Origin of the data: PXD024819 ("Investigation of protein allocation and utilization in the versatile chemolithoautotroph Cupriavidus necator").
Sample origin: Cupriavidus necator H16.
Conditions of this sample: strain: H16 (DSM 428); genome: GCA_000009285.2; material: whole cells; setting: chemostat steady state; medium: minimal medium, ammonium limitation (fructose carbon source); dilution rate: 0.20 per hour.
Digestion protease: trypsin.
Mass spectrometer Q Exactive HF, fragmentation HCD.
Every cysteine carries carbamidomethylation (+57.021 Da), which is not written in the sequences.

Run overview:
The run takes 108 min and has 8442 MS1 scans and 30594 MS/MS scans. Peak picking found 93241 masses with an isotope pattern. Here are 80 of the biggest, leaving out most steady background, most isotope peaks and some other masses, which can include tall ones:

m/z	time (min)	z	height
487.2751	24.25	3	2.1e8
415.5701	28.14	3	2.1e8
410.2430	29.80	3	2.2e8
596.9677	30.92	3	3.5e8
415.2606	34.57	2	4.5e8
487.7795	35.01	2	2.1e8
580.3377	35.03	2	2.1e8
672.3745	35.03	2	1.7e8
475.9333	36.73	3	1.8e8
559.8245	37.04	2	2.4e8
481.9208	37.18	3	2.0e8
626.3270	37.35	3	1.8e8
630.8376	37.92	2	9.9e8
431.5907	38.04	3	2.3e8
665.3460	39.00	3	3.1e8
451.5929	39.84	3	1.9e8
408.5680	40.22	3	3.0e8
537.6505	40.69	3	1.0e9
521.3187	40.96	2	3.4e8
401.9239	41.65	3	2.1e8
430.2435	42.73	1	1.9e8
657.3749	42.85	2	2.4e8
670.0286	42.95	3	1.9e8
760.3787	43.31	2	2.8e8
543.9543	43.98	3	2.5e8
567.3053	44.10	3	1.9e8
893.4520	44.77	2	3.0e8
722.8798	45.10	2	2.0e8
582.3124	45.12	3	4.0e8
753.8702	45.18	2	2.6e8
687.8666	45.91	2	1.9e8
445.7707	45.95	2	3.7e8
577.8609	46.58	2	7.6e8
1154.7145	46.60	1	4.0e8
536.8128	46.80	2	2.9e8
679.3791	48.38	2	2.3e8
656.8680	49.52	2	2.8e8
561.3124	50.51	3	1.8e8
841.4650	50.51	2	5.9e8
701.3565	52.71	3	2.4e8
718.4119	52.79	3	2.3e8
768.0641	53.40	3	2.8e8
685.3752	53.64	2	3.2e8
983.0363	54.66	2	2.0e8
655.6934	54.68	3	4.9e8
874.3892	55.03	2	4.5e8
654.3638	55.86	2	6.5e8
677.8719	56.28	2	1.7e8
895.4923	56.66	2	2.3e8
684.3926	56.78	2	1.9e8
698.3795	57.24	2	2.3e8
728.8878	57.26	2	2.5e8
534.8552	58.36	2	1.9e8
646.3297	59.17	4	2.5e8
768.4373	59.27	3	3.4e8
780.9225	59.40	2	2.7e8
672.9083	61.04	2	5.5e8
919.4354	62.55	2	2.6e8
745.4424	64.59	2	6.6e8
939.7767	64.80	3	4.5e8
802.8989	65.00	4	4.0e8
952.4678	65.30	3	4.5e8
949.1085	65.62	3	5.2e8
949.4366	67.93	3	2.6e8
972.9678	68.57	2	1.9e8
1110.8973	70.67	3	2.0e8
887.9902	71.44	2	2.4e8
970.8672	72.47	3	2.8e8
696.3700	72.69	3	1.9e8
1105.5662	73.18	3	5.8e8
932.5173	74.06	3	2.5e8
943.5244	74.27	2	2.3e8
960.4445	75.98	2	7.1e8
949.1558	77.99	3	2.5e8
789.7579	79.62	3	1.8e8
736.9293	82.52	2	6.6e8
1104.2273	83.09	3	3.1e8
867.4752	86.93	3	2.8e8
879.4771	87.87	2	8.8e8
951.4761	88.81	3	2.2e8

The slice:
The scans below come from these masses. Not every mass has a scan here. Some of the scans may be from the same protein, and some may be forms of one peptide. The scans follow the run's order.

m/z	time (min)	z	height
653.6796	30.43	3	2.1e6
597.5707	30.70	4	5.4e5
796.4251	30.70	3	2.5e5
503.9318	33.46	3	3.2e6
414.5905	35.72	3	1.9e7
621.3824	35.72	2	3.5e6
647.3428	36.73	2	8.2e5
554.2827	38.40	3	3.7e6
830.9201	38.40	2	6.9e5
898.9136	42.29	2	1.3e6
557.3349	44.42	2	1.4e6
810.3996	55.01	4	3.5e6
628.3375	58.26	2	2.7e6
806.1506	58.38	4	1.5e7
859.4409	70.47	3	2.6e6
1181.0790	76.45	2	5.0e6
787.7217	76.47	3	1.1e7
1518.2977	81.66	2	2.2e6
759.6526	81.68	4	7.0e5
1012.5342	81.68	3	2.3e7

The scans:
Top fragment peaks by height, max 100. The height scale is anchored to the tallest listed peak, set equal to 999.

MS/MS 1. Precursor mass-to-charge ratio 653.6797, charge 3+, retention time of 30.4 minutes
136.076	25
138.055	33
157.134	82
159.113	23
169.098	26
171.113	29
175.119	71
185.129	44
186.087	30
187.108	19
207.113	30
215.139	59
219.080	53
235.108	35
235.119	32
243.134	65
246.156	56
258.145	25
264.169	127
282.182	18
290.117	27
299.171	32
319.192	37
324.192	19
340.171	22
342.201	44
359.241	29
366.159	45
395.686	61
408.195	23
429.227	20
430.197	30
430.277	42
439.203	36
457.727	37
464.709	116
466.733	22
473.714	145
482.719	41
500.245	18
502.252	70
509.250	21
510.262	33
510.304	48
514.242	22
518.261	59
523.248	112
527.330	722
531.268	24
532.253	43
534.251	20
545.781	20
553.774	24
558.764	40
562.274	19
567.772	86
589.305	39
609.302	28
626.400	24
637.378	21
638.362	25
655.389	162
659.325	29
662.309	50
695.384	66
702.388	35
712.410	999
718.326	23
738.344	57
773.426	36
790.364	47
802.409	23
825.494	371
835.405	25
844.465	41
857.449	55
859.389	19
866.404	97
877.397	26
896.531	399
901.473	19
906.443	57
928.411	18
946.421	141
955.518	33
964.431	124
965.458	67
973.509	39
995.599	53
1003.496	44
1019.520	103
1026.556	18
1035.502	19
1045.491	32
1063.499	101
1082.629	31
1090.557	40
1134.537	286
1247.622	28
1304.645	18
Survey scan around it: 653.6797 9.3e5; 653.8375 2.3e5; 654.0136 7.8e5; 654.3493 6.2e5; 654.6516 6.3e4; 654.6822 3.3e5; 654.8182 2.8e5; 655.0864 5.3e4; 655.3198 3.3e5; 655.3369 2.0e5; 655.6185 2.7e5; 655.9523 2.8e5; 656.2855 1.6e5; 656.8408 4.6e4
Matched peaks: AI-CO internal 157.13 | SV-CO internal 159.11 | PA internal 169.10 | VA internal 171.11 | y1+ 175.12 | AI internal 185.13 | GQ internal 186.09 | SV internal 187.11 | PH internal 235.12 | y2+ 246.16 | SVA internal 258.15 | y5++ 264.17 | PAI internal 282.18 | IGQ internal 299.17 | y3+ 359.24 | b3+ 366.16 | b7++ 395.69 | b8-H2O++ 430.20 | y4+ 430.28 | b8++ 439.20 | b9-H2O++ 473.71 | b9++ 482.72 | y5-NH3+ 510.30 | b10-H2O++ 523.25 | y5+ 527.33 | PHPAQ internal 531.27 | b10++ 532.25 | b5+ 534.25 | b11-H2O++ 558.76 | b11++ 567.77 | y6-NH3+ 638.36 | y6+ 655.39 | PHPAQQ internal 659.33 | b6+ 662.31 | y7-NH3+ 695.38 | y7+ 712.41 | b7+ 790.36 | y8+ 825.49 | b17++ 857.45 | b8-H2O+ 859.39 | b8+ 877.40 | y9+ 896.53 | b9-H2O+ 946.42 | b9+ 964.43 | y10+ 995.60 | a10+ 1035.50 | b10-H2O+ 1045.49 | b10+ 1063.50 | y11+ 1082.63 | b11+ 1134.54 | b12+ 1247.62 | b13+ 1304.65
Assignment: MPHPAQQSSVAIGQPAIAR - near certain
Source protein: Insulinase family protein (H16_A0365, Q0KEQ5)

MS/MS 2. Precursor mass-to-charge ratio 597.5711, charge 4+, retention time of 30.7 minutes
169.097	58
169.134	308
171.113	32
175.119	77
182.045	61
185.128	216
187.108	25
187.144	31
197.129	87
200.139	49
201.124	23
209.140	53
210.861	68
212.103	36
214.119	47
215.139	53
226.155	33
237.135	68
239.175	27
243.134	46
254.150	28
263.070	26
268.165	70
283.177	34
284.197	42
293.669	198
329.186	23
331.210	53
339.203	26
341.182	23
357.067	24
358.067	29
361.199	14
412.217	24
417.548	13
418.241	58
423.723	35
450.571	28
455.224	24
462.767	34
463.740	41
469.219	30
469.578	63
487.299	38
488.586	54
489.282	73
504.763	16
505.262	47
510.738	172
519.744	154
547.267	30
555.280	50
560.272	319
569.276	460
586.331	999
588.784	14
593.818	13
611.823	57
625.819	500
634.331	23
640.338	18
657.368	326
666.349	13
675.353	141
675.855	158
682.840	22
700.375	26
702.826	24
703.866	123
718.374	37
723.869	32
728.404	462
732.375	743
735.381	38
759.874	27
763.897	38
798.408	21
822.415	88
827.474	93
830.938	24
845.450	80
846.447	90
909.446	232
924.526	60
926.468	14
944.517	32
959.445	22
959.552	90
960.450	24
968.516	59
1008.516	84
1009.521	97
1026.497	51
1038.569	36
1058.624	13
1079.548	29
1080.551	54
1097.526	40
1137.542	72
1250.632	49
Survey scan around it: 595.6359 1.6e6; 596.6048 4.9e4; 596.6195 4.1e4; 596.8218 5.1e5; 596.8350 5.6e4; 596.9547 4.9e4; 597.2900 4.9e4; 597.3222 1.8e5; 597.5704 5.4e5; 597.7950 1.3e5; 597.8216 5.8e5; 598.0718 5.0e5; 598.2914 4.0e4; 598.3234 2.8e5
Matched peaks: AP internal 169.10 | PV-CO internal 169.13 | VA internal 171.11 | y1+ 175.12 | PV internal 197.13 | TV internal 201.12 | a2+ 209.14 | GGP internal 212.10 | VGG internal 214.12 | b2+ 237.14 | GPV internal 254.15 | PVA internal 268.17 | y6++ 293.67 | y7++ 329.19 | PVAA internal 339.20 | APAT internal 341.18 | PATAA internal 412.22 | b11+++ 417.55 | y4+ 418.24 | b12+++ 450.57 | y10++ 462.77 | b8++ 469.22 | b13+++ 469.58 | b14+++ 488.59 | y5+ 489.28 | b9-H2O++ 510.74 | b9++ 519.74 | b10-H2O++ 560.27 | b10++ 569.28 | y6+ 586.33 | b11++ 625.82 | y7-NH3+ 640.34 | y7+ 657.37 | b12-H2O++ 666.35 | b12++ 675.35 | b12++ isotope 675.86 | b13++ 703.87 | b14-NH3++ 723.87 | y8+ 728.40 | b14++ 732.38 | y9+ 827.47 | y10+ 924.53 | y12+ 1038.57 | b10+ 1137.54 | b11+ 1250.63
Assignment: HVRPDNM(+15.99)ATVIVGGPVAAPATAAR - near certain
Source protein: Insulinase family protein (H16_A0365, Q0KEQ5)
Looks chimeric with: IAVSSTM(+15.99)GVGVR/2 at m/z 596.82, with b2+ 185.13 | b3+ 284.20 | y3+ 331.21 | y5+ 487.30 | y6+ 634.33 | y7+ 735.38 | y8+ 822.42 | y9+ 909.45 | y10+ 1008.52 | y11+ 1079.55

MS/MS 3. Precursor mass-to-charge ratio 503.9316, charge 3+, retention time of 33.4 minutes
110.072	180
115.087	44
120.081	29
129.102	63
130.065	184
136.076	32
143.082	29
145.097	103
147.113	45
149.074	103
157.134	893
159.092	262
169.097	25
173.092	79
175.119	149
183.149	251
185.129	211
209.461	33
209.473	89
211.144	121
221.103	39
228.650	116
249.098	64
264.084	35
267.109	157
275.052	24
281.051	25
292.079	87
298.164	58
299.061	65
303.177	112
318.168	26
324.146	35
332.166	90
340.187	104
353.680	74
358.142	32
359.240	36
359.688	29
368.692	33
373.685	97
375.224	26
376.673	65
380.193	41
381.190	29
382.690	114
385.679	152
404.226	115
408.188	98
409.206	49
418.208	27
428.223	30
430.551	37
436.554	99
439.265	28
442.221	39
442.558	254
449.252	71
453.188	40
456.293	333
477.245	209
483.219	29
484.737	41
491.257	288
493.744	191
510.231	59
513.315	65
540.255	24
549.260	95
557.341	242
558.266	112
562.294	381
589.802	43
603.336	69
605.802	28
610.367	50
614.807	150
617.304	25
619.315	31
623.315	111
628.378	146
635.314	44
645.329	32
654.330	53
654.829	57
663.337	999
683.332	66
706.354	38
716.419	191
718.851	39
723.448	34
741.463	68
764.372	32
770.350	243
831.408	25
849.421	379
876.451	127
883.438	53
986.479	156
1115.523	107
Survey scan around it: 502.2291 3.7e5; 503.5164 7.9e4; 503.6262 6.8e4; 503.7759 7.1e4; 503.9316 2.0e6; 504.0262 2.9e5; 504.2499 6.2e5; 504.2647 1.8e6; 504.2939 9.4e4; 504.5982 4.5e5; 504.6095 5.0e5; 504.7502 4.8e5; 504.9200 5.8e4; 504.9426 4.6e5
Matched peaks: imm. H 110.07 | TA-CO internal 145.10 | a2+ 157.13 | imm. W 159.09 | TA internal 173.09 | y1+ 175.12 | IP-CO internal 183.15 | b2+ 185.13 | IP internal 211.14 | EH-H2O internal 249.10 | EH internal 267.11 | y3+ 303.18 | HW internal 324.15 | PIE internal 340.19 | IEH internal 380.19 | y4+ 404.23 | y12+++ 442.56 | EHW internal 453.19 | PIEH internal 477.25 | y9-H2O++ 484.74 | y5+ 491.26 | y9++ 493.74 | y10-H2O++ 549.26 | y10++ 558.27 | y6+ 562.29 | y11-H2O++ 605.80 | y11++ 614.81 | y7-H2O+ 645.33 | y12-H2O++ 654.33 | y12-H2O++ isotope 654.83 | y7+ 663.34 | PIEHWT internal 764.37 | y8-H2O+ 831.41 | y8+ 849.42 | y9+ 986.48 | y10+ 1115.52
Assignment: AIPIEHWTASTGAR - near certain
Source protein: Insulinase family protein (H16_A0365, Q0KEQ5)

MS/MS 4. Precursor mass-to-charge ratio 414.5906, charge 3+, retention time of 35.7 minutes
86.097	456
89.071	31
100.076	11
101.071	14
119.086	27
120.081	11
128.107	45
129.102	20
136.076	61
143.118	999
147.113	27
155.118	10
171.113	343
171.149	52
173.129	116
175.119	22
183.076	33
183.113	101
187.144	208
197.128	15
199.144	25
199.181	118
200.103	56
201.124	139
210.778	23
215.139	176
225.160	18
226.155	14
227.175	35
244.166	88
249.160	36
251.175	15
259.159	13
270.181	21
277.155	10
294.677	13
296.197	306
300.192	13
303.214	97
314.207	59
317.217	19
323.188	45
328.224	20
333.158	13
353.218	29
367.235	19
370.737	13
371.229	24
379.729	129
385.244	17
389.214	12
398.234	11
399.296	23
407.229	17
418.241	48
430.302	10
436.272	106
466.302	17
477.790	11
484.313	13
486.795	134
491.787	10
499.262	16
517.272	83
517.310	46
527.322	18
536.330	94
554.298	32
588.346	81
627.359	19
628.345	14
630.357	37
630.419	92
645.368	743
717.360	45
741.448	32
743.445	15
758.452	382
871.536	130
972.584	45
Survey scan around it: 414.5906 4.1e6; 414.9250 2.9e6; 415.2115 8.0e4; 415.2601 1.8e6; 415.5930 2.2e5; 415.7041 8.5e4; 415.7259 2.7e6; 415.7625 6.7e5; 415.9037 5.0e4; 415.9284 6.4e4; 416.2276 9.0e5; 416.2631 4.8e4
Matched peaks: imm. L/I 86.10 | y1-H2O+ 129.10 | a2+ 143.12 | y1+ 147.11 | b2+ 171.11 | VV-CO internal 171.15 | VT-CO internal 173.13 | VT-H2O internal 183.11 | TL-CO internal 187.14 | TL-H2O internal 197.13 | VV internal 199.14 | LI-CO internal 199.18 | VT internal 201.12 | TL internal 215.14 | LI internal 227.18 | y4++ 259.16 | b3+ 270.18 | y5++ 294.68 | VTL-H2O internal 296.20 | VVT internal 300.19 | y2+ 303.21 | VTL internal 314.21 | y6++ 323.19 | TLI internal 328.22 | b4-H2O+ 353.22 | b4+ 371.23 | y7++ 379.73 | TLIG internal 385.24 | y3+ 418.24 | y8++ 436.27 | b5-H2O+ 466.30 | y9-H2O++ 477.79 | b5+ 484.31 | y9++ 486.80 | y4+ 517.31 | y10-H2O++ 527.32 | y10++ 536.33 | y5+ 588.35 | y6-H2O+ 627.36 | y6-NH3+ 628.35 | y6+ 645.37 | y7+ 758.45 | y8+ 871.54 | y9+ 972.58
Assignment: AVVTLIGAVDRK - near certain
Source protein: Insulinase family protein (H16_A0365, Q0KEQ5)

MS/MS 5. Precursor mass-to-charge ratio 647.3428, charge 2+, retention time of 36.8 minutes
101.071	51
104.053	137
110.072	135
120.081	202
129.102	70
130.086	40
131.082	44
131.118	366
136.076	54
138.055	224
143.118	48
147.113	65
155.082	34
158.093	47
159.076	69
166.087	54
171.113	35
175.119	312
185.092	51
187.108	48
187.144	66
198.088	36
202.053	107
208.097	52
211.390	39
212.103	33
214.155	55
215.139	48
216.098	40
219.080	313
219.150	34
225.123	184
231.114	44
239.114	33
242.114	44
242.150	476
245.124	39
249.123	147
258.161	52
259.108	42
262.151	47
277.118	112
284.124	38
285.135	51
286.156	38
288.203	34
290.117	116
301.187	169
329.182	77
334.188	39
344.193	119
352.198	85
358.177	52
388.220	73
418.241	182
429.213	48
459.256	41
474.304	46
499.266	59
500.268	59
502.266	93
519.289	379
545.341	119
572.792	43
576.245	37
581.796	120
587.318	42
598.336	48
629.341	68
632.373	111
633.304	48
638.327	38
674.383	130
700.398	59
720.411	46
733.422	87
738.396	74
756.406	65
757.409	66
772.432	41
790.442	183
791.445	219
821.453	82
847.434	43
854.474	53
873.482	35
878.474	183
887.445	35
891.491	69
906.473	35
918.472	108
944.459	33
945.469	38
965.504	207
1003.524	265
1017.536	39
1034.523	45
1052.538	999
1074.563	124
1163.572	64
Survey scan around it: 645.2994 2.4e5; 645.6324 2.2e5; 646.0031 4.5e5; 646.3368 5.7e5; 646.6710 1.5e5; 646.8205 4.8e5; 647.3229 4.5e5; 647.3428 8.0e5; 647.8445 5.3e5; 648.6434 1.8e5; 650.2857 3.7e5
Matched peaks: imm. Q 101.07 | imm. F 120.08 | y1-NH3+ 158.09 | y1+ 175.12 | a2+ 214.16 | b2-NH3+ 225.12 | b2+ 242.15 | y2+ 288.20 | a3+ 301.19 | b3+ 329.18 | y4+ 474.30 | y5+ 545.34 | y11-H2O++ 581.80 | y6+ 674.38 | y7+ 821.45 | y8+ 878.47 | y9+ 965.50 | y10-H2O+ 1034.52 | y10+ 1052.54 | y11-NH3+ 1163.57
Assignment: LQSSGFEASVIR - near certain
Source protein: Cell division protein ftsN (H16_A0160, Q0KFA9)
Looks chimeric with: ITHFVSAMGTTGTITGVSR/3 at m/z 646.00, with b2+ 215.14 | y2+ 262.15 | b3+ 352.20 | y4+ 418.24 | b4+ 499.27 | y5+ 519.29 | b5+ 598.34 | y6+ 632.37 | y7+ 733.42 | b7+ 756.41 | y8+ 790.44 | b8+ 887.45 | y9+ 891.49

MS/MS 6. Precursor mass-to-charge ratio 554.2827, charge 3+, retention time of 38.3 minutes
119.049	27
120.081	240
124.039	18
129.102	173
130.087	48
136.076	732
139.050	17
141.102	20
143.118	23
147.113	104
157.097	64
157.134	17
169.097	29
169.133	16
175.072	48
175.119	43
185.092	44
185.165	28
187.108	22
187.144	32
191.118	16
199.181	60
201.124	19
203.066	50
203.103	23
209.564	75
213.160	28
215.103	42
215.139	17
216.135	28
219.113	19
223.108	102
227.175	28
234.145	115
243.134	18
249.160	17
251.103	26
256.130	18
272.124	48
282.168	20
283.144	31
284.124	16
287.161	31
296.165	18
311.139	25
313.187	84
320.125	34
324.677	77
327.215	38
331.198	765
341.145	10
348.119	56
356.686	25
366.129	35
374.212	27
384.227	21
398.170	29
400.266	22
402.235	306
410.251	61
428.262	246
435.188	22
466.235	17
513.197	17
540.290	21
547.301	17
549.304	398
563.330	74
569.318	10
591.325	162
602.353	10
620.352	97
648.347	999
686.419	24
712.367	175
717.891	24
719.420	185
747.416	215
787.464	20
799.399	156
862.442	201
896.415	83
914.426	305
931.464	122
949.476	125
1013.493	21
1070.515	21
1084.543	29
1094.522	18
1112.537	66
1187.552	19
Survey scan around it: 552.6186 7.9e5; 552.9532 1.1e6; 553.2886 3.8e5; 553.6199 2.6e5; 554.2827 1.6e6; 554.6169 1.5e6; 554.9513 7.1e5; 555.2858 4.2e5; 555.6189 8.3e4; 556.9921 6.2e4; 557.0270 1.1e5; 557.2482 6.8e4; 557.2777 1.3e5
Matched peaks: imm. F 120.08 | y1-H2O+ 129.10 | y1-NH3+ 130.09 | imm. Y 136.08 | AP-CO internal 141.10 | y1+ 147.11 | y3-H2O++ 157.10 | AP internal 169.10 | DS-CO internal 175.07 | PS internal 185.09 | VD-CO internal 187.11 | LT-CO internal 187.14 | FA-CO internal 191.12 | DS internal 203.07 | VD internal 215.10 | LT internal 215.14 | y2-H2O+ 216.14 | FA internal 219.11 | SY-CO internal 223.11 | y2+ 234.15 | SY internal 251.10 | APS internal 256.13 | GVD internal 272.12 | YF-CO internal 283.14 | b5-H2O++ 287.16 | b5++ 296.17 | YF internal 311.14 | y3-H2O+ 313.19 | b6++ 324.68 | b3+ 327.22 | y3+ 331.20 | DSY-H2O internal 348.12 | y6++ 356.69 | DSY internal 366.13 | b7++ 374.21 | y4-H2O+ 384.23 | SYF internal 398.17 | a4+ 400.27 | y4+ 402.24 | b4-H2O+ 410.25 | b4+ 428.26 | YGVD internal 435.19 | b9-H2O++ 466.24 | DSYF internal 513.20 | y5+ 549.30 | a5+ 563.33 | b5+ 591.33 | a6+ 620.35 | b6+ 648.35 | y6+ 712.37 | a7+ 719.42 | b7+ 747.42 | y7+ 799.40 | b8+ 862.44 | y8-H2O+ 896.42 | y8+ 914.43 | b9-H2O+ 931.46 | b9+ 949.48 | y9+ 1013.49 | y10+ 1070.52 | a10+ 1084.54 | b10-H2O+ 1094.52 | b10+ 1112.54
Assignment: RGLTYGVDSYFAPSK - near certain
Source protein: Insulinase family protein (H16_A0365, Q0KEQ5)

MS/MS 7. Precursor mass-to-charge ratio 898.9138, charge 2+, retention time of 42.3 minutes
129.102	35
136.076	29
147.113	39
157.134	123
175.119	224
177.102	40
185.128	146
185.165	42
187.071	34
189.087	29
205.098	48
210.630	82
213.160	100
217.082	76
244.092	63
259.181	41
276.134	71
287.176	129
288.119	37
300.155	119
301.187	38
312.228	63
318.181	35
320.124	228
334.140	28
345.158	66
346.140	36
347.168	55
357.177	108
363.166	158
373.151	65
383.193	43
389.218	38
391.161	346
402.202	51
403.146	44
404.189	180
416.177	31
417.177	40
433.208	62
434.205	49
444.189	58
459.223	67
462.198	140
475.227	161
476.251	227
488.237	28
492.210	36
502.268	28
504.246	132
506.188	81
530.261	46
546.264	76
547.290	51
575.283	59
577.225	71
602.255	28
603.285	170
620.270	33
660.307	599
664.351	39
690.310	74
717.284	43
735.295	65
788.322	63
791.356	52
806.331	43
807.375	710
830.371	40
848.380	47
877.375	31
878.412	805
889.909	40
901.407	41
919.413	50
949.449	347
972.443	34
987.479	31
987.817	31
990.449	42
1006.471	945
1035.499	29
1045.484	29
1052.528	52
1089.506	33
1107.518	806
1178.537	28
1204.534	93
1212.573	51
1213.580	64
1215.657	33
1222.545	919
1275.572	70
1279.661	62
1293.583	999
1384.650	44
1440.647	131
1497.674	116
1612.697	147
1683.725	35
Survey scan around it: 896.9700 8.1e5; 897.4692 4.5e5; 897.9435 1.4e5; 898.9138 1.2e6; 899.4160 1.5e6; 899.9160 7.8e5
Matched peaks: a2+ 157.13 | y1+ 175.12 | GF-CO internal 177.10 | b2+ 185.13 | AD internal 187.07 | DT-CO internal 189.09 | GF internal 205.10 | DT internal 217.08 | ADG internal 244.09 | GFA internal 276.13 | ADT internal 288.12 | b3+ 300.16 | DGF internal 320.12 | FAD internal 334.14 | y3+ 347.17 | b4+ 357.18 | ADGF internal 391.16 | y4+ 404.19 | y5+ 475.23 | a5+ 476.25 | b5+ 504.25 | y6+ 546.26 | a6+ 547.29 | b6+ 575.28 | y7+ 603.29 | y8+ 660.31 | b7+ 690.31 | b8+ 791.36 | y9+ 807.38 | b9-H2O+ 830.37 | b9+ 848.38 | y10+ 878.41 | p-H2O++ 889.91 | b10-H2O+ 901.41 | b10+ 919.41 | y11+ 949.45 | b11-H2O+ 972.44 | b11+ 990.45 | y12+ 1006.47 | y13-H2O+ 1089.51 | y13+ 1107.52 | y14-H2O+ 1204.53 | y14+ 1222.55 | y15-H2O+ 1275.57 | y15+ 1293.58 | y16+ 1440.65 | y17+ 1497.67 | y18+ 1612.70 | y19+ 1683.73
Assignment: IADGFADTGAAFGGAAGGDR - near certain
Source protein: Insulinase family protein (H16_A0365, Q0KEQ5)

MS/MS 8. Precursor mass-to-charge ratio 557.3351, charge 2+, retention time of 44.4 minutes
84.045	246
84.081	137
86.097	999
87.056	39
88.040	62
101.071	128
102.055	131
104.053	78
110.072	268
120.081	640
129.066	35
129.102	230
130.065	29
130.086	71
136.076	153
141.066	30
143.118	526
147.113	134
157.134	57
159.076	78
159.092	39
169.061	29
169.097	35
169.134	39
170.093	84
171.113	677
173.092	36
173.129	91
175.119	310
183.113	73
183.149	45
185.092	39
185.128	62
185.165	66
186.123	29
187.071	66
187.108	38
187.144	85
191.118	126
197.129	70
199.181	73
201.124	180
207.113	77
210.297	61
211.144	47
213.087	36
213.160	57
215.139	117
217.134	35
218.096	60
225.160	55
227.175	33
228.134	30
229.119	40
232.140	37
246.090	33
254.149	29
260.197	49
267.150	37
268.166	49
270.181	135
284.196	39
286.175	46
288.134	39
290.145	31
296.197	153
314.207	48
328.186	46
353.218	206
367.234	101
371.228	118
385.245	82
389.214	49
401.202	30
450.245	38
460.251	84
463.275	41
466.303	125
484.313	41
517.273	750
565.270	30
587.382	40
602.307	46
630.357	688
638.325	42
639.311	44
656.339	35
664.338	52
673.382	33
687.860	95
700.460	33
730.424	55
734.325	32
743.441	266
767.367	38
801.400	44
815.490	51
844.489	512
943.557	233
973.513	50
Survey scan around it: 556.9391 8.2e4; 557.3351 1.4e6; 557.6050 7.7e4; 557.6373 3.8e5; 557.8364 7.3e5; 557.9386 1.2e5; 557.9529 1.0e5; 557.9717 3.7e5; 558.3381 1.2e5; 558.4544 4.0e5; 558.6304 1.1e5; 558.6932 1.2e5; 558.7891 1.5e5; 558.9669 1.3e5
Compared with scan 4, this peptide measures about 128.09 Da lighter. Shared peaks include that scan's b2+, b3+, b4+ and b5+. Moved by the same mass: scan 4's y2+ to 175.12 (y1+ here), y3+ to 290.15 (y2+ here), y4+ to 389.21 (y3+ here), y5+ to 460.25 (y4+ here), y6+ to 517.27 (y5+ here).
Matched peaks: imm. L/I 86.10 | imm. D 88.04 | GA-CO internal 101.07 | GA internal 129.07 | a2+ 143.12 | b2+ 171.11 | VT-CO internal 173.13 | y1+ 175.12 | VT-H2O internal 183.11 | TL-CO internal 187.14 | TL-H2O internal 197.13 | LI-CO internal 199.18 | VT internal 201.12 | TL internal 215.14 | LI internal 227.18 | GAV internal 228.13 | b3+ 270.18 | LIG internal 284.20 | y2+ 290.15 | VTL-H2O internal 296.20 | VTL internal 314.21 | b4-H2O+ 353.22 | b4+ 371.23 | TLIG internal 385.25 | y3+ 389.21 | y4+ 460.25 | y9-H2O++ 463.28 | b5-H2O+ 466.30 | b5+ 484.31 | y5+ 517.27 | y6+ 630.36 | y7+ 743.44 | y8+ 844.49 | y9+ 943.56
Assignment: AVVTLIGAVDR - near certain
Source protein: Insulinase family protein (H16_A0365, Q0KEQ5)

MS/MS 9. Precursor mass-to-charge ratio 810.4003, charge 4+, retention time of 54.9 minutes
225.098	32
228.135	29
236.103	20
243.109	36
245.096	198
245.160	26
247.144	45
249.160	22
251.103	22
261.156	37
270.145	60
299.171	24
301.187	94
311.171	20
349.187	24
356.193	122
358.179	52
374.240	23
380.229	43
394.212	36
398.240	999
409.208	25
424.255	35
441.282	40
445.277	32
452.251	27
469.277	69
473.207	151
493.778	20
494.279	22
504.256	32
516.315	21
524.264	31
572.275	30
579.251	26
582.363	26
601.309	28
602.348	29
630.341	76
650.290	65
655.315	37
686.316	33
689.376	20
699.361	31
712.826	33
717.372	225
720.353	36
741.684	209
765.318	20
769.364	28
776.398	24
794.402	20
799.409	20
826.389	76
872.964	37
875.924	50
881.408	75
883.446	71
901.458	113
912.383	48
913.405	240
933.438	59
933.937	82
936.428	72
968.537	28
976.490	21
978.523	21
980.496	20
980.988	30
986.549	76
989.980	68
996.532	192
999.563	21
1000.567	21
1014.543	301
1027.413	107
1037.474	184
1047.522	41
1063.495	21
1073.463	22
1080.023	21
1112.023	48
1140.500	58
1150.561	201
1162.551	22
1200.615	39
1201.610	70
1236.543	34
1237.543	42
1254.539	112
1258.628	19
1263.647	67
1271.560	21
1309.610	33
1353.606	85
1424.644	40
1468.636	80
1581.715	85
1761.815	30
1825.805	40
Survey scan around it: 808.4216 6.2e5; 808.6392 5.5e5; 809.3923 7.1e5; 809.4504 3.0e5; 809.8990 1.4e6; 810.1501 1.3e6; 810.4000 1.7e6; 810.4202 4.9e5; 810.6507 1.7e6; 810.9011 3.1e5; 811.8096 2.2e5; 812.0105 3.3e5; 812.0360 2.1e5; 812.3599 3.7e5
Matched peaks: HS internal 225.10 | NI internal 228.14 | PM(+15.99) internal 245.10 | b2+ 247.14 | y3+ 301.19 | IPM(+15.99) internal 358.18 | y4-H2O+ 380.23 | b3+ 394.21 | y4+ 398.24 | PM(+15.99)LD internal 473.21 | y10++ 524.26 | PM(+15.99)LDV internal 572.28 | a5+ 602.35 | b5+ 630.34 | y12++ 655.32 | PM(+15.99)LDVN internal 686.32 | a6+ 689.38 | b6-H2O+ 699.36 | y13++ 712.83 | b6+ 717.37 | y20+++ 741.68 | y14++ 769.36 | y15++ 826.39 | y16++ 875.92 | b8-H2O+ 883.45 | b8+ 901.46 | y17++ 933.44 | y17++ isotope 933.94 | y9+ 976.49 | a9+ 986.55 | y18++ 989.98 | b9-H2O+ 996.53 | b9+ 1014.54 | y10+ 1047.52 | y19++ 1063.50 | y20-CH4SO++ 1080.02 | y20++ 1112.02 | b21-H2O++ 1150.56 | y11+ 1162.55 | b11+ 1258.63 | y12+ 1309.61 | y13+ 1424.64
Assignment: VFFVHSPSIPM(+15.99)LDVNIDFDAGSRYDPPGK via the M+2 peak - near certain
Source protein: Insulinase family protein (H16_A0365, Q0KEQ5)

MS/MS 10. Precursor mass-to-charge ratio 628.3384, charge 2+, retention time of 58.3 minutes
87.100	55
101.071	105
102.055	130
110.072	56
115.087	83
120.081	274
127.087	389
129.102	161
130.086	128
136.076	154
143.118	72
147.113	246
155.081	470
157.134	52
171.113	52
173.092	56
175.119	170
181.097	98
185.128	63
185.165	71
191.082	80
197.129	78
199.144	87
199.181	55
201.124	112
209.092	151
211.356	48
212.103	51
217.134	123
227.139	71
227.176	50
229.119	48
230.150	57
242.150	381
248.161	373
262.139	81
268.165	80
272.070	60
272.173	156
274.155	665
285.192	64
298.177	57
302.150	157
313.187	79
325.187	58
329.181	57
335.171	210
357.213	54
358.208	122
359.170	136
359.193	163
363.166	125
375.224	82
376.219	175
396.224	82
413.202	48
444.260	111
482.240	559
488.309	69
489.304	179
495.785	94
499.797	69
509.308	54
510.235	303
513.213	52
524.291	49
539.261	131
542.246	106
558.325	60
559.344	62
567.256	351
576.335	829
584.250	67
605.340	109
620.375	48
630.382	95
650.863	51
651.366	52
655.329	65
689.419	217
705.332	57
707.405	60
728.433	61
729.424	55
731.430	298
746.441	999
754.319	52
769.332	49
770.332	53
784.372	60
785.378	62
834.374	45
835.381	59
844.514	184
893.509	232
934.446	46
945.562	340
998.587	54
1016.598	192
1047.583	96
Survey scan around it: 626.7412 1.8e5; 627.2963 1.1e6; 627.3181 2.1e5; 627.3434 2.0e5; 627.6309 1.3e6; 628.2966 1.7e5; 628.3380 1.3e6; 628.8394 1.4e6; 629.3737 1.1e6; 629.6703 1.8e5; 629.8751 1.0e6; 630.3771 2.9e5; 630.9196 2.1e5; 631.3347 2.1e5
Matched peaks: imm. Q 101.07 | imm. F 120.08 | y1-H2O+ 129.10 | y1-NH3+ 130.09 | y1+ 147.11 | a2+ 181.10 | b2-H2O+ 191.08 | b2+ 209.09 | y2-H2O+ 230.15 | y2+ 248.16 | GPF internal 302.15 | SLQ internal 329.18 | a4+ 335.17 | y3-H2O+ 358.21 | GPFG internal 359.17 | y3-NH3+ 359.19 | b4+ 363.17 | y3+ 376.22 | a5+ 482.24 | y4+ 489.30 | y9++ 495.79 | b5+ 510.24 | y10++ 524.29 | a6+ 539.26 | y5-H2O+ 558.33 | b6+ 567.26 | y5+ 576.34 | y6+ 689.42 | y7-H2O+ 728.43 | y7+ 746.44 | y8+ 893.51 | y10+ 1047.58
Assignment: (-17.03)-QPGPFGISLQTK - near certain
Source protein: Insulinase family protein (H16_A0365, Q0KEQ5)

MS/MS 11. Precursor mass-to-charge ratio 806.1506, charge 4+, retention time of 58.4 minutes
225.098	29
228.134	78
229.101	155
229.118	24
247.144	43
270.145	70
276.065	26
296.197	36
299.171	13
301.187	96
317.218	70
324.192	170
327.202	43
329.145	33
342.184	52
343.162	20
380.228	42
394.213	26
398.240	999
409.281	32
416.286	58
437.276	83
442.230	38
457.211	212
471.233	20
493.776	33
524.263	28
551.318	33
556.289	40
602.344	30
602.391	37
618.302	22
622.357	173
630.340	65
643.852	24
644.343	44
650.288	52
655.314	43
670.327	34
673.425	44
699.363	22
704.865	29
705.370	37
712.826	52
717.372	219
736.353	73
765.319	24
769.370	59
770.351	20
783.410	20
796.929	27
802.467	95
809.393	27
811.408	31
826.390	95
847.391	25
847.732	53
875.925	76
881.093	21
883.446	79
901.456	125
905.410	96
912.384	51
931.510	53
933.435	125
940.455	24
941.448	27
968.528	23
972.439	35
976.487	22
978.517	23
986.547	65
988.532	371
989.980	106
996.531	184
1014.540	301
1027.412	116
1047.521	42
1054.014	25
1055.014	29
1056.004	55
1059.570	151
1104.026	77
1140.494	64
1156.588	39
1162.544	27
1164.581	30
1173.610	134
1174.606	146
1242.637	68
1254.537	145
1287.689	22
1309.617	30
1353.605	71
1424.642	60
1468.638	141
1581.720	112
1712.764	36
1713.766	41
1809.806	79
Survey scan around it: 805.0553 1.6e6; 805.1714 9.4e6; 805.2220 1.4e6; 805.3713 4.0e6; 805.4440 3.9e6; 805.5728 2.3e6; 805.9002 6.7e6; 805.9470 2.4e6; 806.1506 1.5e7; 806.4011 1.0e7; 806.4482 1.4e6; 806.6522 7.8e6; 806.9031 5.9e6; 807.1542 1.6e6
Matched peaks: HS internal 225.10 | NI internal 228.13 | PM internal 229.10 | LD internal 229.12 | b2+ 247.14 | y3+ 301.19 | VNI internal 327.20 | DVN internal 329.15 | IPM internal 342.18 | NID internal 343.16 | y4-H2O+ 380.23 | b3+ 394.21 | y4+ 398.24 | b8-H2O++ 442.23 | PMLD internal 457.21 | FVHS internal 471.23 | y10++ 524.26 | a5+ 602.34 | b5+ 630.34 | y12++ 655.31 | PMLDVN internal 670.33 | b6-H2O+ 699.36 | y13++ 712.83 | b6+ 717.37 | y20+++ 736.35 | y14++ 769.37 | y15++ 826.39 | y16++ 875.93 | b8-H2O+ 883.45 | b8+ 901.46 | y17++ 933.44 | y9+ 976.49 | a9+ 986.55 | y18++ 989.98 | b9-H2O+ 996.53 | b9+ 1014.54 | y10+ 1047.52 | y20++ 1104.03 | y11+ 1162.54 | b11+ 1242.64 | y12+ 1309.62 | y13+ 1424.64
Assignment: VFFVHSPSIPMLDVNIDFDAGSRYDPPGK via the M+1 peak - near certain
Source protein: Insulinase family protein (H16_A0365, Q0KEQ5)

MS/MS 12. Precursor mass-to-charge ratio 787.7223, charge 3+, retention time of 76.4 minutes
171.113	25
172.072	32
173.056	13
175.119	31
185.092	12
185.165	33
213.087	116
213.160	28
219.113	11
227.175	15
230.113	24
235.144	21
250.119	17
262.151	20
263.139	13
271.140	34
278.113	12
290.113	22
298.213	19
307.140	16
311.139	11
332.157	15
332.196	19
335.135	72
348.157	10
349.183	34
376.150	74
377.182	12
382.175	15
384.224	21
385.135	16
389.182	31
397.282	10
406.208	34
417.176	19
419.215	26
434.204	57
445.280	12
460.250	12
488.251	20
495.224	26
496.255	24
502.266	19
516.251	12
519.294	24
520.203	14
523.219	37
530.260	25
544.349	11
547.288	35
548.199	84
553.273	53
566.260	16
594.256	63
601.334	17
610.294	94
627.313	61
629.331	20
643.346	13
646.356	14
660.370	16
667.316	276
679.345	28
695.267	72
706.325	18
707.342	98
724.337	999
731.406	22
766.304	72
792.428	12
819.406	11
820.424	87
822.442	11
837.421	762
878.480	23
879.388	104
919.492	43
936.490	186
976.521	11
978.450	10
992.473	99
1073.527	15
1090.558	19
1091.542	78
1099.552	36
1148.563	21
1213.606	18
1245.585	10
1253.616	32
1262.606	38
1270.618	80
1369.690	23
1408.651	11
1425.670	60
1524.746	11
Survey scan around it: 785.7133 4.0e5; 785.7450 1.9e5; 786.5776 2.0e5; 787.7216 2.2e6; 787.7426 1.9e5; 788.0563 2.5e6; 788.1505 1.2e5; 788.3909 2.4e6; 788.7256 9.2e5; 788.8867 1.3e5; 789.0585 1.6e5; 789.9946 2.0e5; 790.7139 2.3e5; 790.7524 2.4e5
Matched peaks: LG internal 171.11 | GN internal 172.07 | b2+ 173.06 | y1+ 175.12 | DP-CO internal 185.09 | LV-CO internal 185.17 | DP internal 213.09 | LV internal 213.16 | FA internal 219.11 | LL internal 227.18 | YV-CO internal 235.14 | NY-CO internal 250.12 | y2+ 262.15 | YV internal 263.14 | VGN internal 271.14 | NY internal 278.11 | ALL internal 298.21 | YF internal 311.14 | y3-NH3+ 332.16 | FAL internal 332.20 | GNY internal 335.14 | y3+ 349.18 | PDY internal 376.15 | NYV internal 377.18 | YFA internal 382.18 | LVGN internal 384.22 | b4+ 385.14 | ALLV internal 397.28 | y9++ 419.22 | VGNY internal 434.20 | FALL internal 445.28 | y4+ 496.26 | a5+ 520.20 | PDYF internal 523.22 | b5+ 548.20 | y5+ 553.27 | PDYFA internal 594.26 | y6+ 610.29 | y7+ 667.32 | b6+ 695.27 | y8-H2O+ 706.33 | PDYFAL internal 707.34 | y8+ 724.34 | b7+ 766.30 | y9-H2O+ 819.41 | y9+ 837.42 | b8+ 879.39 | y10+ 936.49 | b9+ 992.47 | b10-H2O+ 1073.53 | b10+ 1091.54 | y11+ 1099.55 | b11+ 1148.56 | y12+ 1213.61 | b12-NH3+ 1245.59 | b12+ 1262.61 | y13+ 1270.62 | y14+ 1369.69 | b13-NH3+ 1408.65 | b13+ 1425.67 | b14+ 1524.75
Assignment: GDPDYFALLVGNYVLGGGGFSSR - near certain
Source protein: Insulinase family protein (H16_A0365, Q0KEQ5)

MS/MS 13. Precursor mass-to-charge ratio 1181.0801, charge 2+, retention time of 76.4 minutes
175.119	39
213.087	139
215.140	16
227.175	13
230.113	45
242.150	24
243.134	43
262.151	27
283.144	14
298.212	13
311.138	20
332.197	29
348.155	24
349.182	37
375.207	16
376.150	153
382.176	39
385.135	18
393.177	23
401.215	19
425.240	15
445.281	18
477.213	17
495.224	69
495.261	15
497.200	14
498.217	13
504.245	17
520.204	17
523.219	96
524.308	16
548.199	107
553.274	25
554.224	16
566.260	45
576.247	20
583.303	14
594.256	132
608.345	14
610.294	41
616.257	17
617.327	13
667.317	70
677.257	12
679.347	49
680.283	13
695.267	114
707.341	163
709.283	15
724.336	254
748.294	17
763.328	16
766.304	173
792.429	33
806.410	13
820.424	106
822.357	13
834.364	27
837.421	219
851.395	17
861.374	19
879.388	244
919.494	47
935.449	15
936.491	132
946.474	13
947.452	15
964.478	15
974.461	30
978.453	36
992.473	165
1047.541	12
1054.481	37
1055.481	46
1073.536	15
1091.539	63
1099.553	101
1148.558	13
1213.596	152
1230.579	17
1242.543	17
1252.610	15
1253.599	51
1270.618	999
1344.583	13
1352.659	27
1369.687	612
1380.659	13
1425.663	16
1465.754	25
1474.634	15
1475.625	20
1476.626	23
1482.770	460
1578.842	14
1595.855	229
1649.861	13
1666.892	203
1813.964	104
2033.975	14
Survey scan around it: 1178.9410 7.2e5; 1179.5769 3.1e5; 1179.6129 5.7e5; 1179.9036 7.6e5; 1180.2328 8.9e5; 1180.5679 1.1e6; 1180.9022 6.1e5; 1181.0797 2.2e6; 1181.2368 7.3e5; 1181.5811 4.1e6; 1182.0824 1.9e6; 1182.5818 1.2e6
Same neutral mass as scan 12, at another charge and at about the same time. Shared peaks include that scan's y7+, y8+, y9+, y10+, y11+, y12+, y13+ and y14+.
Matched peaks: y1+ 175.12 | DP internal 213.09 | LL internal 227.18 | y2+ 262.15 | YF-CO internal 283.14 | ALL internal 298.21 | YF internal 311.14 | FAL internal 332.20 | y3+ 349.18 | PDY internal 376.15 | YFA internal 382.18 | b4+ 385.14 | FALL internal 445.28 | YFAL internal 495.26 | DYFA internal 497.20 | a5+ 520.20 | PDYF internal 523.22 | b5+ 548.20 | y5+ 553.27 | PDYFA internal 594.26 | y6+ 610.29 | y7+ 667.32 | b6-H2O+ 677.26 | b6+ 695.27 | PDYFAL internal 707.34 | y8+ 724.34 | b7-H2O+ 748.29 | b7+ 766.30 | y9+ 837.42 | a8+ 851.40 | b8-H2O+ 861.37 | b8+ 879.39 | y10+ 936.49 | a9+ 964.48 | b9-H2O+ 974.46 | b9+ 992.47 | b10-H2O+ 1073.54 | b10+ 1091.54 | y11+ 1099.55 | b11+ 1148.56 | y12+ 1213.60 | y13-H2O+ 1252.61 | y13-NH3+ 1253.60 | y13+ 1270.62 | y14-NH3+ 1352.66 | y14+ 1369.69 | b13+ 1425.66 | y15-NH3+ 1465.75 | y15+ 1482.77 | y16+ 1595.86 | y17-NH3+ 1649.86 | y17+ 1666.89 | y18+ 1813.96
Assignment: GDPDYFALLVGNYVLGGGGFSSR - near certain
Source protein: Insulinase family protein (H16_A0365, Q0KEQ5)

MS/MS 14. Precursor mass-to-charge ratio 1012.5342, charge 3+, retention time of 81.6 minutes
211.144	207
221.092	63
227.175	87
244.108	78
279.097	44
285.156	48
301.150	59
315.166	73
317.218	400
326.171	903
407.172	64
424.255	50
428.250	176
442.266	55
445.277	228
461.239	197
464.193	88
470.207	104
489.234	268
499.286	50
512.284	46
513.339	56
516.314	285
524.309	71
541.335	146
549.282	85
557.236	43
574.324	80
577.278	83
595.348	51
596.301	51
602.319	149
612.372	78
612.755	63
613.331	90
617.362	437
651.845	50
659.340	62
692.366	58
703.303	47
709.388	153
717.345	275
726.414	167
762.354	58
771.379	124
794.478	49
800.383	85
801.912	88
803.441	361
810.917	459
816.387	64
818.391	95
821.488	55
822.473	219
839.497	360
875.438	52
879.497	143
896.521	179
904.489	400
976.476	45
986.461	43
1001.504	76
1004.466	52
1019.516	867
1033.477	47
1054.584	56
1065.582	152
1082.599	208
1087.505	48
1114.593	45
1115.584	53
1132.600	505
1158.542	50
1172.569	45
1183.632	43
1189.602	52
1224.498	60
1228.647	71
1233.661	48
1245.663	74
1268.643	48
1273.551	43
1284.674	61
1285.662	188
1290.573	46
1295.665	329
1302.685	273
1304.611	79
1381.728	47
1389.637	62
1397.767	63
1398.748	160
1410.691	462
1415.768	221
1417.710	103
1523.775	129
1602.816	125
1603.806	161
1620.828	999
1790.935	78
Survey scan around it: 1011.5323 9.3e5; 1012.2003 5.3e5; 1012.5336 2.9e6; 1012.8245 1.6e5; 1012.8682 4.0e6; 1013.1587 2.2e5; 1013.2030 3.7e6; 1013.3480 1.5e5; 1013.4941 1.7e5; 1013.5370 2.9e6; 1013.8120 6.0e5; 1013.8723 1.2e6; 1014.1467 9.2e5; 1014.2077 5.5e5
Matched peaks: LP internal 211.14 | YG internal 221.09 | b2+ 227.18 | GW internal 244.11 | DY internal 279.10 | NVA internal 285.16 | TAQ internal 301.15 | TNV internal 315.17 | y3+ 317.22 | PLD internal 326.17 | GWY internal 407.17 | b4-H2O+ 424.26 | y4-NH3+ 428.25 | b4+ 442.27 | y4+ 445.28 | GWYG internal 464.19 | PLDY internal 489.23 | y5-NH3+ 499.29 | a5+ 513.34 | y5+ 516.31 | b5-NH3+ 524.31 | b5+ 541.34 | b6-NH3+ 595.35 | PLDYL internal 602.32 | b6+ 612.37 | y6+ 617.36 | b7-NH3+ 709.39 | PLDYLD internal 717.35 | b7+ 726.41 | y14-H2O++ 801.91 | y7+ 803.44 | y14++ 810.92 | b8-H2O+ 821.49 | b8-NH3+ 822.47 | b8+ 839.50 | b9-NH3+ 879.50 | b9+ 896.52 | y8+ 904.49 | y9-H2O+ 1001.50 | y9+ 1019.52 | b10-NH3+ 1065.58 | b10+ 1082.60 | y10-H2O+ 1114.59 | y10+ 1132.60 | b11-NH3+ 1228.65 | b11+ 1245.66 | b12-H2O+ 1284.67 | b12-NH3+ 1285.66 | y11+ 1295.67 | b12+ 1302.69 | b13-H2O+ 1397.77 | b13-NH3+ 1398.75 | y12+ 1410.69 | b13+ 1415.77 | y13+ 1523.78 | y14-H2O+ 1602.82 | y14-NH3+ 1603.81 | y14+ 1620.83 | y16+ 1790.94
Assignment: LLTNVANIGWYGLPLDYLDTWTAQIGK - near certain
Source protein: Insulinase family protein (H16_A0365, Q0KEQ5)

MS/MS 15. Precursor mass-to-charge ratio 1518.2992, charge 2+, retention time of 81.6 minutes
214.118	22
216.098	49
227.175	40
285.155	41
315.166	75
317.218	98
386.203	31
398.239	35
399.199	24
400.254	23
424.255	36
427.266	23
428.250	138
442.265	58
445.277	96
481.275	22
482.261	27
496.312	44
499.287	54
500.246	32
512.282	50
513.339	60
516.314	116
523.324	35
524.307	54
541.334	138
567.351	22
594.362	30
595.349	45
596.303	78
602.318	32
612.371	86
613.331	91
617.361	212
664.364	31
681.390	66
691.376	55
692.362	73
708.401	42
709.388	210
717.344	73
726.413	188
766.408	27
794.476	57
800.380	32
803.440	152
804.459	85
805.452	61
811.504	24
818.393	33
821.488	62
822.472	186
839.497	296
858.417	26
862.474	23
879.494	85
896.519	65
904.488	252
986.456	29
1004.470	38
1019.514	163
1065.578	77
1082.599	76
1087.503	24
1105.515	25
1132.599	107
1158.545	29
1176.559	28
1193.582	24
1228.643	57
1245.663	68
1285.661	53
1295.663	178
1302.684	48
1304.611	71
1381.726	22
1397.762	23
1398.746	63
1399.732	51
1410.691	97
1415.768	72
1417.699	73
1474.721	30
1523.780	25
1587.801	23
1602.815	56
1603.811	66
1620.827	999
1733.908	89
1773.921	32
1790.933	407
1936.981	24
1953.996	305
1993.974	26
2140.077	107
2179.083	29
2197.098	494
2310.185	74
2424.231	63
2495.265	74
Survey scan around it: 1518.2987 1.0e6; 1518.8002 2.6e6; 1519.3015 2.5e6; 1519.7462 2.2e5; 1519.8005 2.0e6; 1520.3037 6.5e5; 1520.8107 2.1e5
The same neutral mass as scan 14, at another charge and at about the same time. Shared peaks include that scan's y8+, y9+, y10+, y11+, y12+, y13+, y14+ and y16+.
Matched peaks: NV internal 214.12 | TN internal 216.10 | b2+ 227.18 | NVA internal 285.16 | TNV internal 315.17 | y3+ 317.22 | TNVA internal 386.20 | VANI internal 398.24 | NVAN internal 399.20 | b4-H2O+ 424.26 | y4-H2O+ 427.27 | y4-NH3+ 428.25 | b4+ 442.27 | y4+ 445.28 | y5-NH3+ 499.29 | a5+ 513.34 | y5+ 516.31 | b5-H2O+ 523.32 | b5-NH3+ 524.31 | b5+ 541.33 | b6-H2O+ 594.36 | b6-NH3+ 595.35 | PLDYL internal 602.32 | b6+ 612.37 | y6+ 617.36 | b7-H2O+ 708.40 | b7-NH3+ 709.39 | PLDYLD internal 717.34 | b7+ 726.41 | y7+ 803.44 | a8+ 811.50 | b8-H2O+ 821.49 | b8-NH3+ 822.47 | b8+ 839.50 | b9-NH3+ 879.49 | b9+ 896.52 | y8+ 904.49 | y9+ 1019.51 | b10-NH3+ 1065.58 | b10+ 1082.60 | y10+ 1132.60 | b11-NH3+ 1228.64 | b11+ 1245.66 | b12-NH3+ 1285.66 | y11+ 1295.66 | b12+ 1302.68 | b13-H2O+ 1397.76 | b13-NH3+ 1398.75 | y12+ 1410.69 | b13+ 1415.77 | y13+ 1523.78 | y14-H2O+ 1602.82 | y14-NH3+ 1603.81 | y14+ 1620.83 | y15+ 1733.91 | y16-NH3+ 1773.92 | y16+ 1790.93 | y17-NH3+ 1936.98 | y17+ 1954.00 | y18+ 2140.08 | y19-H2O+ 2179.08 | y19+ 2197.10 | y20+ 2310.19 | y21+ 2424.23 | y22+ 2495.27
Assignment: LLTNVANIGWYGLPLDYLDTWTAQIGK - near certain
Source protein: Insulinase family protein (H16_A0365, Q0KEQ5)

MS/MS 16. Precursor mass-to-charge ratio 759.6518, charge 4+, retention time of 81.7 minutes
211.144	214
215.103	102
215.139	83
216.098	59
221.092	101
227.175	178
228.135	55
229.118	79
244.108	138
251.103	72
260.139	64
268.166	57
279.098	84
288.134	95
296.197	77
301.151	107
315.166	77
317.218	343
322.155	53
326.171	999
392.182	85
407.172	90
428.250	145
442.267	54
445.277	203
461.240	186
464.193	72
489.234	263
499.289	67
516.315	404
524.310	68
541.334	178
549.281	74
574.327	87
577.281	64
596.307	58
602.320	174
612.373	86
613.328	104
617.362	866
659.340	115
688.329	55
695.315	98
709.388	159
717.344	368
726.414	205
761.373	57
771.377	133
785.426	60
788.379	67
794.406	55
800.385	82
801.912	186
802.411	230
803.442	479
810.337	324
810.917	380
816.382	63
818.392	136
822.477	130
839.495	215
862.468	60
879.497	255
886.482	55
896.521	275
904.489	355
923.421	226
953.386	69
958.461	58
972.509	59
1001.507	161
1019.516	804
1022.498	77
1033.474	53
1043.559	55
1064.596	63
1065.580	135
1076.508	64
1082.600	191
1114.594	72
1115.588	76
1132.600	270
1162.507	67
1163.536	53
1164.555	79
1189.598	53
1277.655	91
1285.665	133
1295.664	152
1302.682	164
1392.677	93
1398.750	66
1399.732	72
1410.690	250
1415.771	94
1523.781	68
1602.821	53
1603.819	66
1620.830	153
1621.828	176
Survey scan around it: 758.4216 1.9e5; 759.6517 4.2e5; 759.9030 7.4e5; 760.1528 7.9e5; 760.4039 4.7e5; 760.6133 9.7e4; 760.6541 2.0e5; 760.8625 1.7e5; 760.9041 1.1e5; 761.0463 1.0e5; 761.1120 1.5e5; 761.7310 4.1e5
Same neutral mass as scan 14, in a different charge state and at about the same time. The peaks in common include scan 14's y8+, y9+, y10+, y11+, y12+, y13+, y14+ and y14++.
Matched peaks: LP internal 211.14 | LT internal 215.14 | TN internal 216.10 | YG internal 221.09 | b2+ 227.18 | NI internal 228.14 | LD internal 229.12 | GW internal 244.11 | DY-CO internal 251.10 | TW-CO internal 260.14 | GLP internal 268.17 | DY internal 279.10 | TW internal 288.13 | TAQ internal 301.15 | TNV internal 315.17 | y3+ 317.22 | PLD internal 326.17 | LDY internal 392.18 | GWY internal 407.17 | y4-NH3+ 428.25 | b4+ 442.27 | y4+ 445.28 | GWYG internal 464.19 | PLDY internal 489.23 | y5-NH3+ 499.29 | y5+ 516.32 | b5-NH3+ 524.31 | b5+ 541.33 | PLDYL internal 602.32 | b6+ 612.37 | y6+ 617.36 | b7-NH3+ 709.39 | PLDYLD internal 717.34 | b7+ 726.41 | y7-H2O+ 785.43 | y14-H2O++ 801.91 | y14-NH3++ 802.41 | y7+ 803.44 | y14++ 810.92 | b8-NH3+ 822.48 | b8+ 839.50 | b9-NH3+ 879.50 | y8-H2O+ 886.48 | b9+ 896.52 | y8+ 904.49 | y9-H2O+ 1001.51 | y9+ 1019.52 | b10-H2O+ 1064.60 | b10-NH3+ 1065.58 | b10+ 1082.60 | y10-H2O+ 1114.59 | y10-H2O+ isotope 1115.59 | y10+ 1132.60 | y11-H2O+ 1277.66 | b12-NH3+ 1285.67 | y11+ 1295.66 | b12+ 1302.68 | y12-H2O+ 1392.68 | b13-NH3+ 1398.75 | y12+ 1410.69 | b13+ 1415.77 | y13+ 1523.78 | y14-H2O+ 1602.82 | y14-H2O+ isotope 1603.82 | y14+ 1620.83 | y14+ isotope 1621.83
Assignment: LLTNVANIGWYGLPLDYLDTWTAQIGK - near certain
Source protein: Insulinase family protein (H16_A0365, Q0KEQ5)

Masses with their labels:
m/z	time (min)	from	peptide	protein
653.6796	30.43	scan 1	MPHPAQQSSVAIGQPAIAR	Insulinase family protein (Q0KEQ5)
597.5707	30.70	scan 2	HVRPDNM(+15.99)ATVIVGGPVAAPATAAR	Insulinase family protein (Q0KEQ5)
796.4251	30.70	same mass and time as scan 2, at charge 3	HVRPDNM(+15.99)ATVIVGGPVAAPATAAR	Insulinase family protein (Q0KEQ5)
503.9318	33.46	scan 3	AIPIEHWTASTGAR	Insulinase family protein (Q0KEQ5)
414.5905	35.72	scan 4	AVVTLIGAVDRK	Insulinase family protein (Q0KEQ5)
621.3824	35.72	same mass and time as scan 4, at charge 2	AVVTLIGAVDRK	Insulinase family protein (Q0KEQ5)
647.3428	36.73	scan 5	LQSSGFEASVIR	Cell division protein ftsN (Q0KFA9)
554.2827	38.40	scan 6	RGLTYGVDSYFAPSK	Insulinase family protein (Q0KEQ5)
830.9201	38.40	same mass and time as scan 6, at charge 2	RGLTYGVDSYFAPSK	Insulinase family protein (Q0KEQ5)
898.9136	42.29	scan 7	IADGFADTGAAFGGAAGGDR	Insulinase family protein (Q0KEQ5)
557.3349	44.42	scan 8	AVVTLIGAVDR	Insulinase family protein (Q0KEQ5)
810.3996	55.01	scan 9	VFFVHSPSIPM(+15.99)LDVNIDFDAGSRYDPPGK via the M+2 peak	Insulinase family protein (Q0KEQ5)
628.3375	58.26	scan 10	(-17.03)-QPGPFGISLQTK	Insulinase family protein (Q0KEQ5)
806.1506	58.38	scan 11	VFFVHSPSIPMLDVNIDFDAGSRYDPPGK via the M+1 peak	Insulinase family protein (Q0KEQ5)
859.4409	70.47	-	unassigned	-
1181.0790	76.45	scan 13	GDPDYFALLVGNYVLGGGGFSSR	Insulinase family protein (Q0KEQ5)
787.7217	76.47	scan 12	GDPDYFALLVGNYVLGGGGFSSR	Insulinase family protein (Q0KEQ5)
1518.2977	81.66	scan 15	LLTNVANIGWYGLPLDYLDTWTAQIGK	Insulinase family protein (Q0KEQ5)
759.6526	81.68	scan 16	LLTNVANIGWYGLPLDYLDTWTAQIGK	Insulinase family protein (Q0KEQ5)
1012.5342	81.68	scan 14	LLTNVANIGWYGLPLDYLDTWTAQIGK	Insulinase family protein (Q0KEQ5)

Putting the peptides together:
- Scans 1, 2, 3, 4, 6, 7, 8, 9, 10, 11, 12, 13, 14, 15 and 16: 11 peptides of Insulinase family protein (H16_A0365, Q0KEQ5). These scans cover residues 34-76, 105-124, 225-236, 272-313, 322-348, 397-423 and 436-459 of its 460 residues.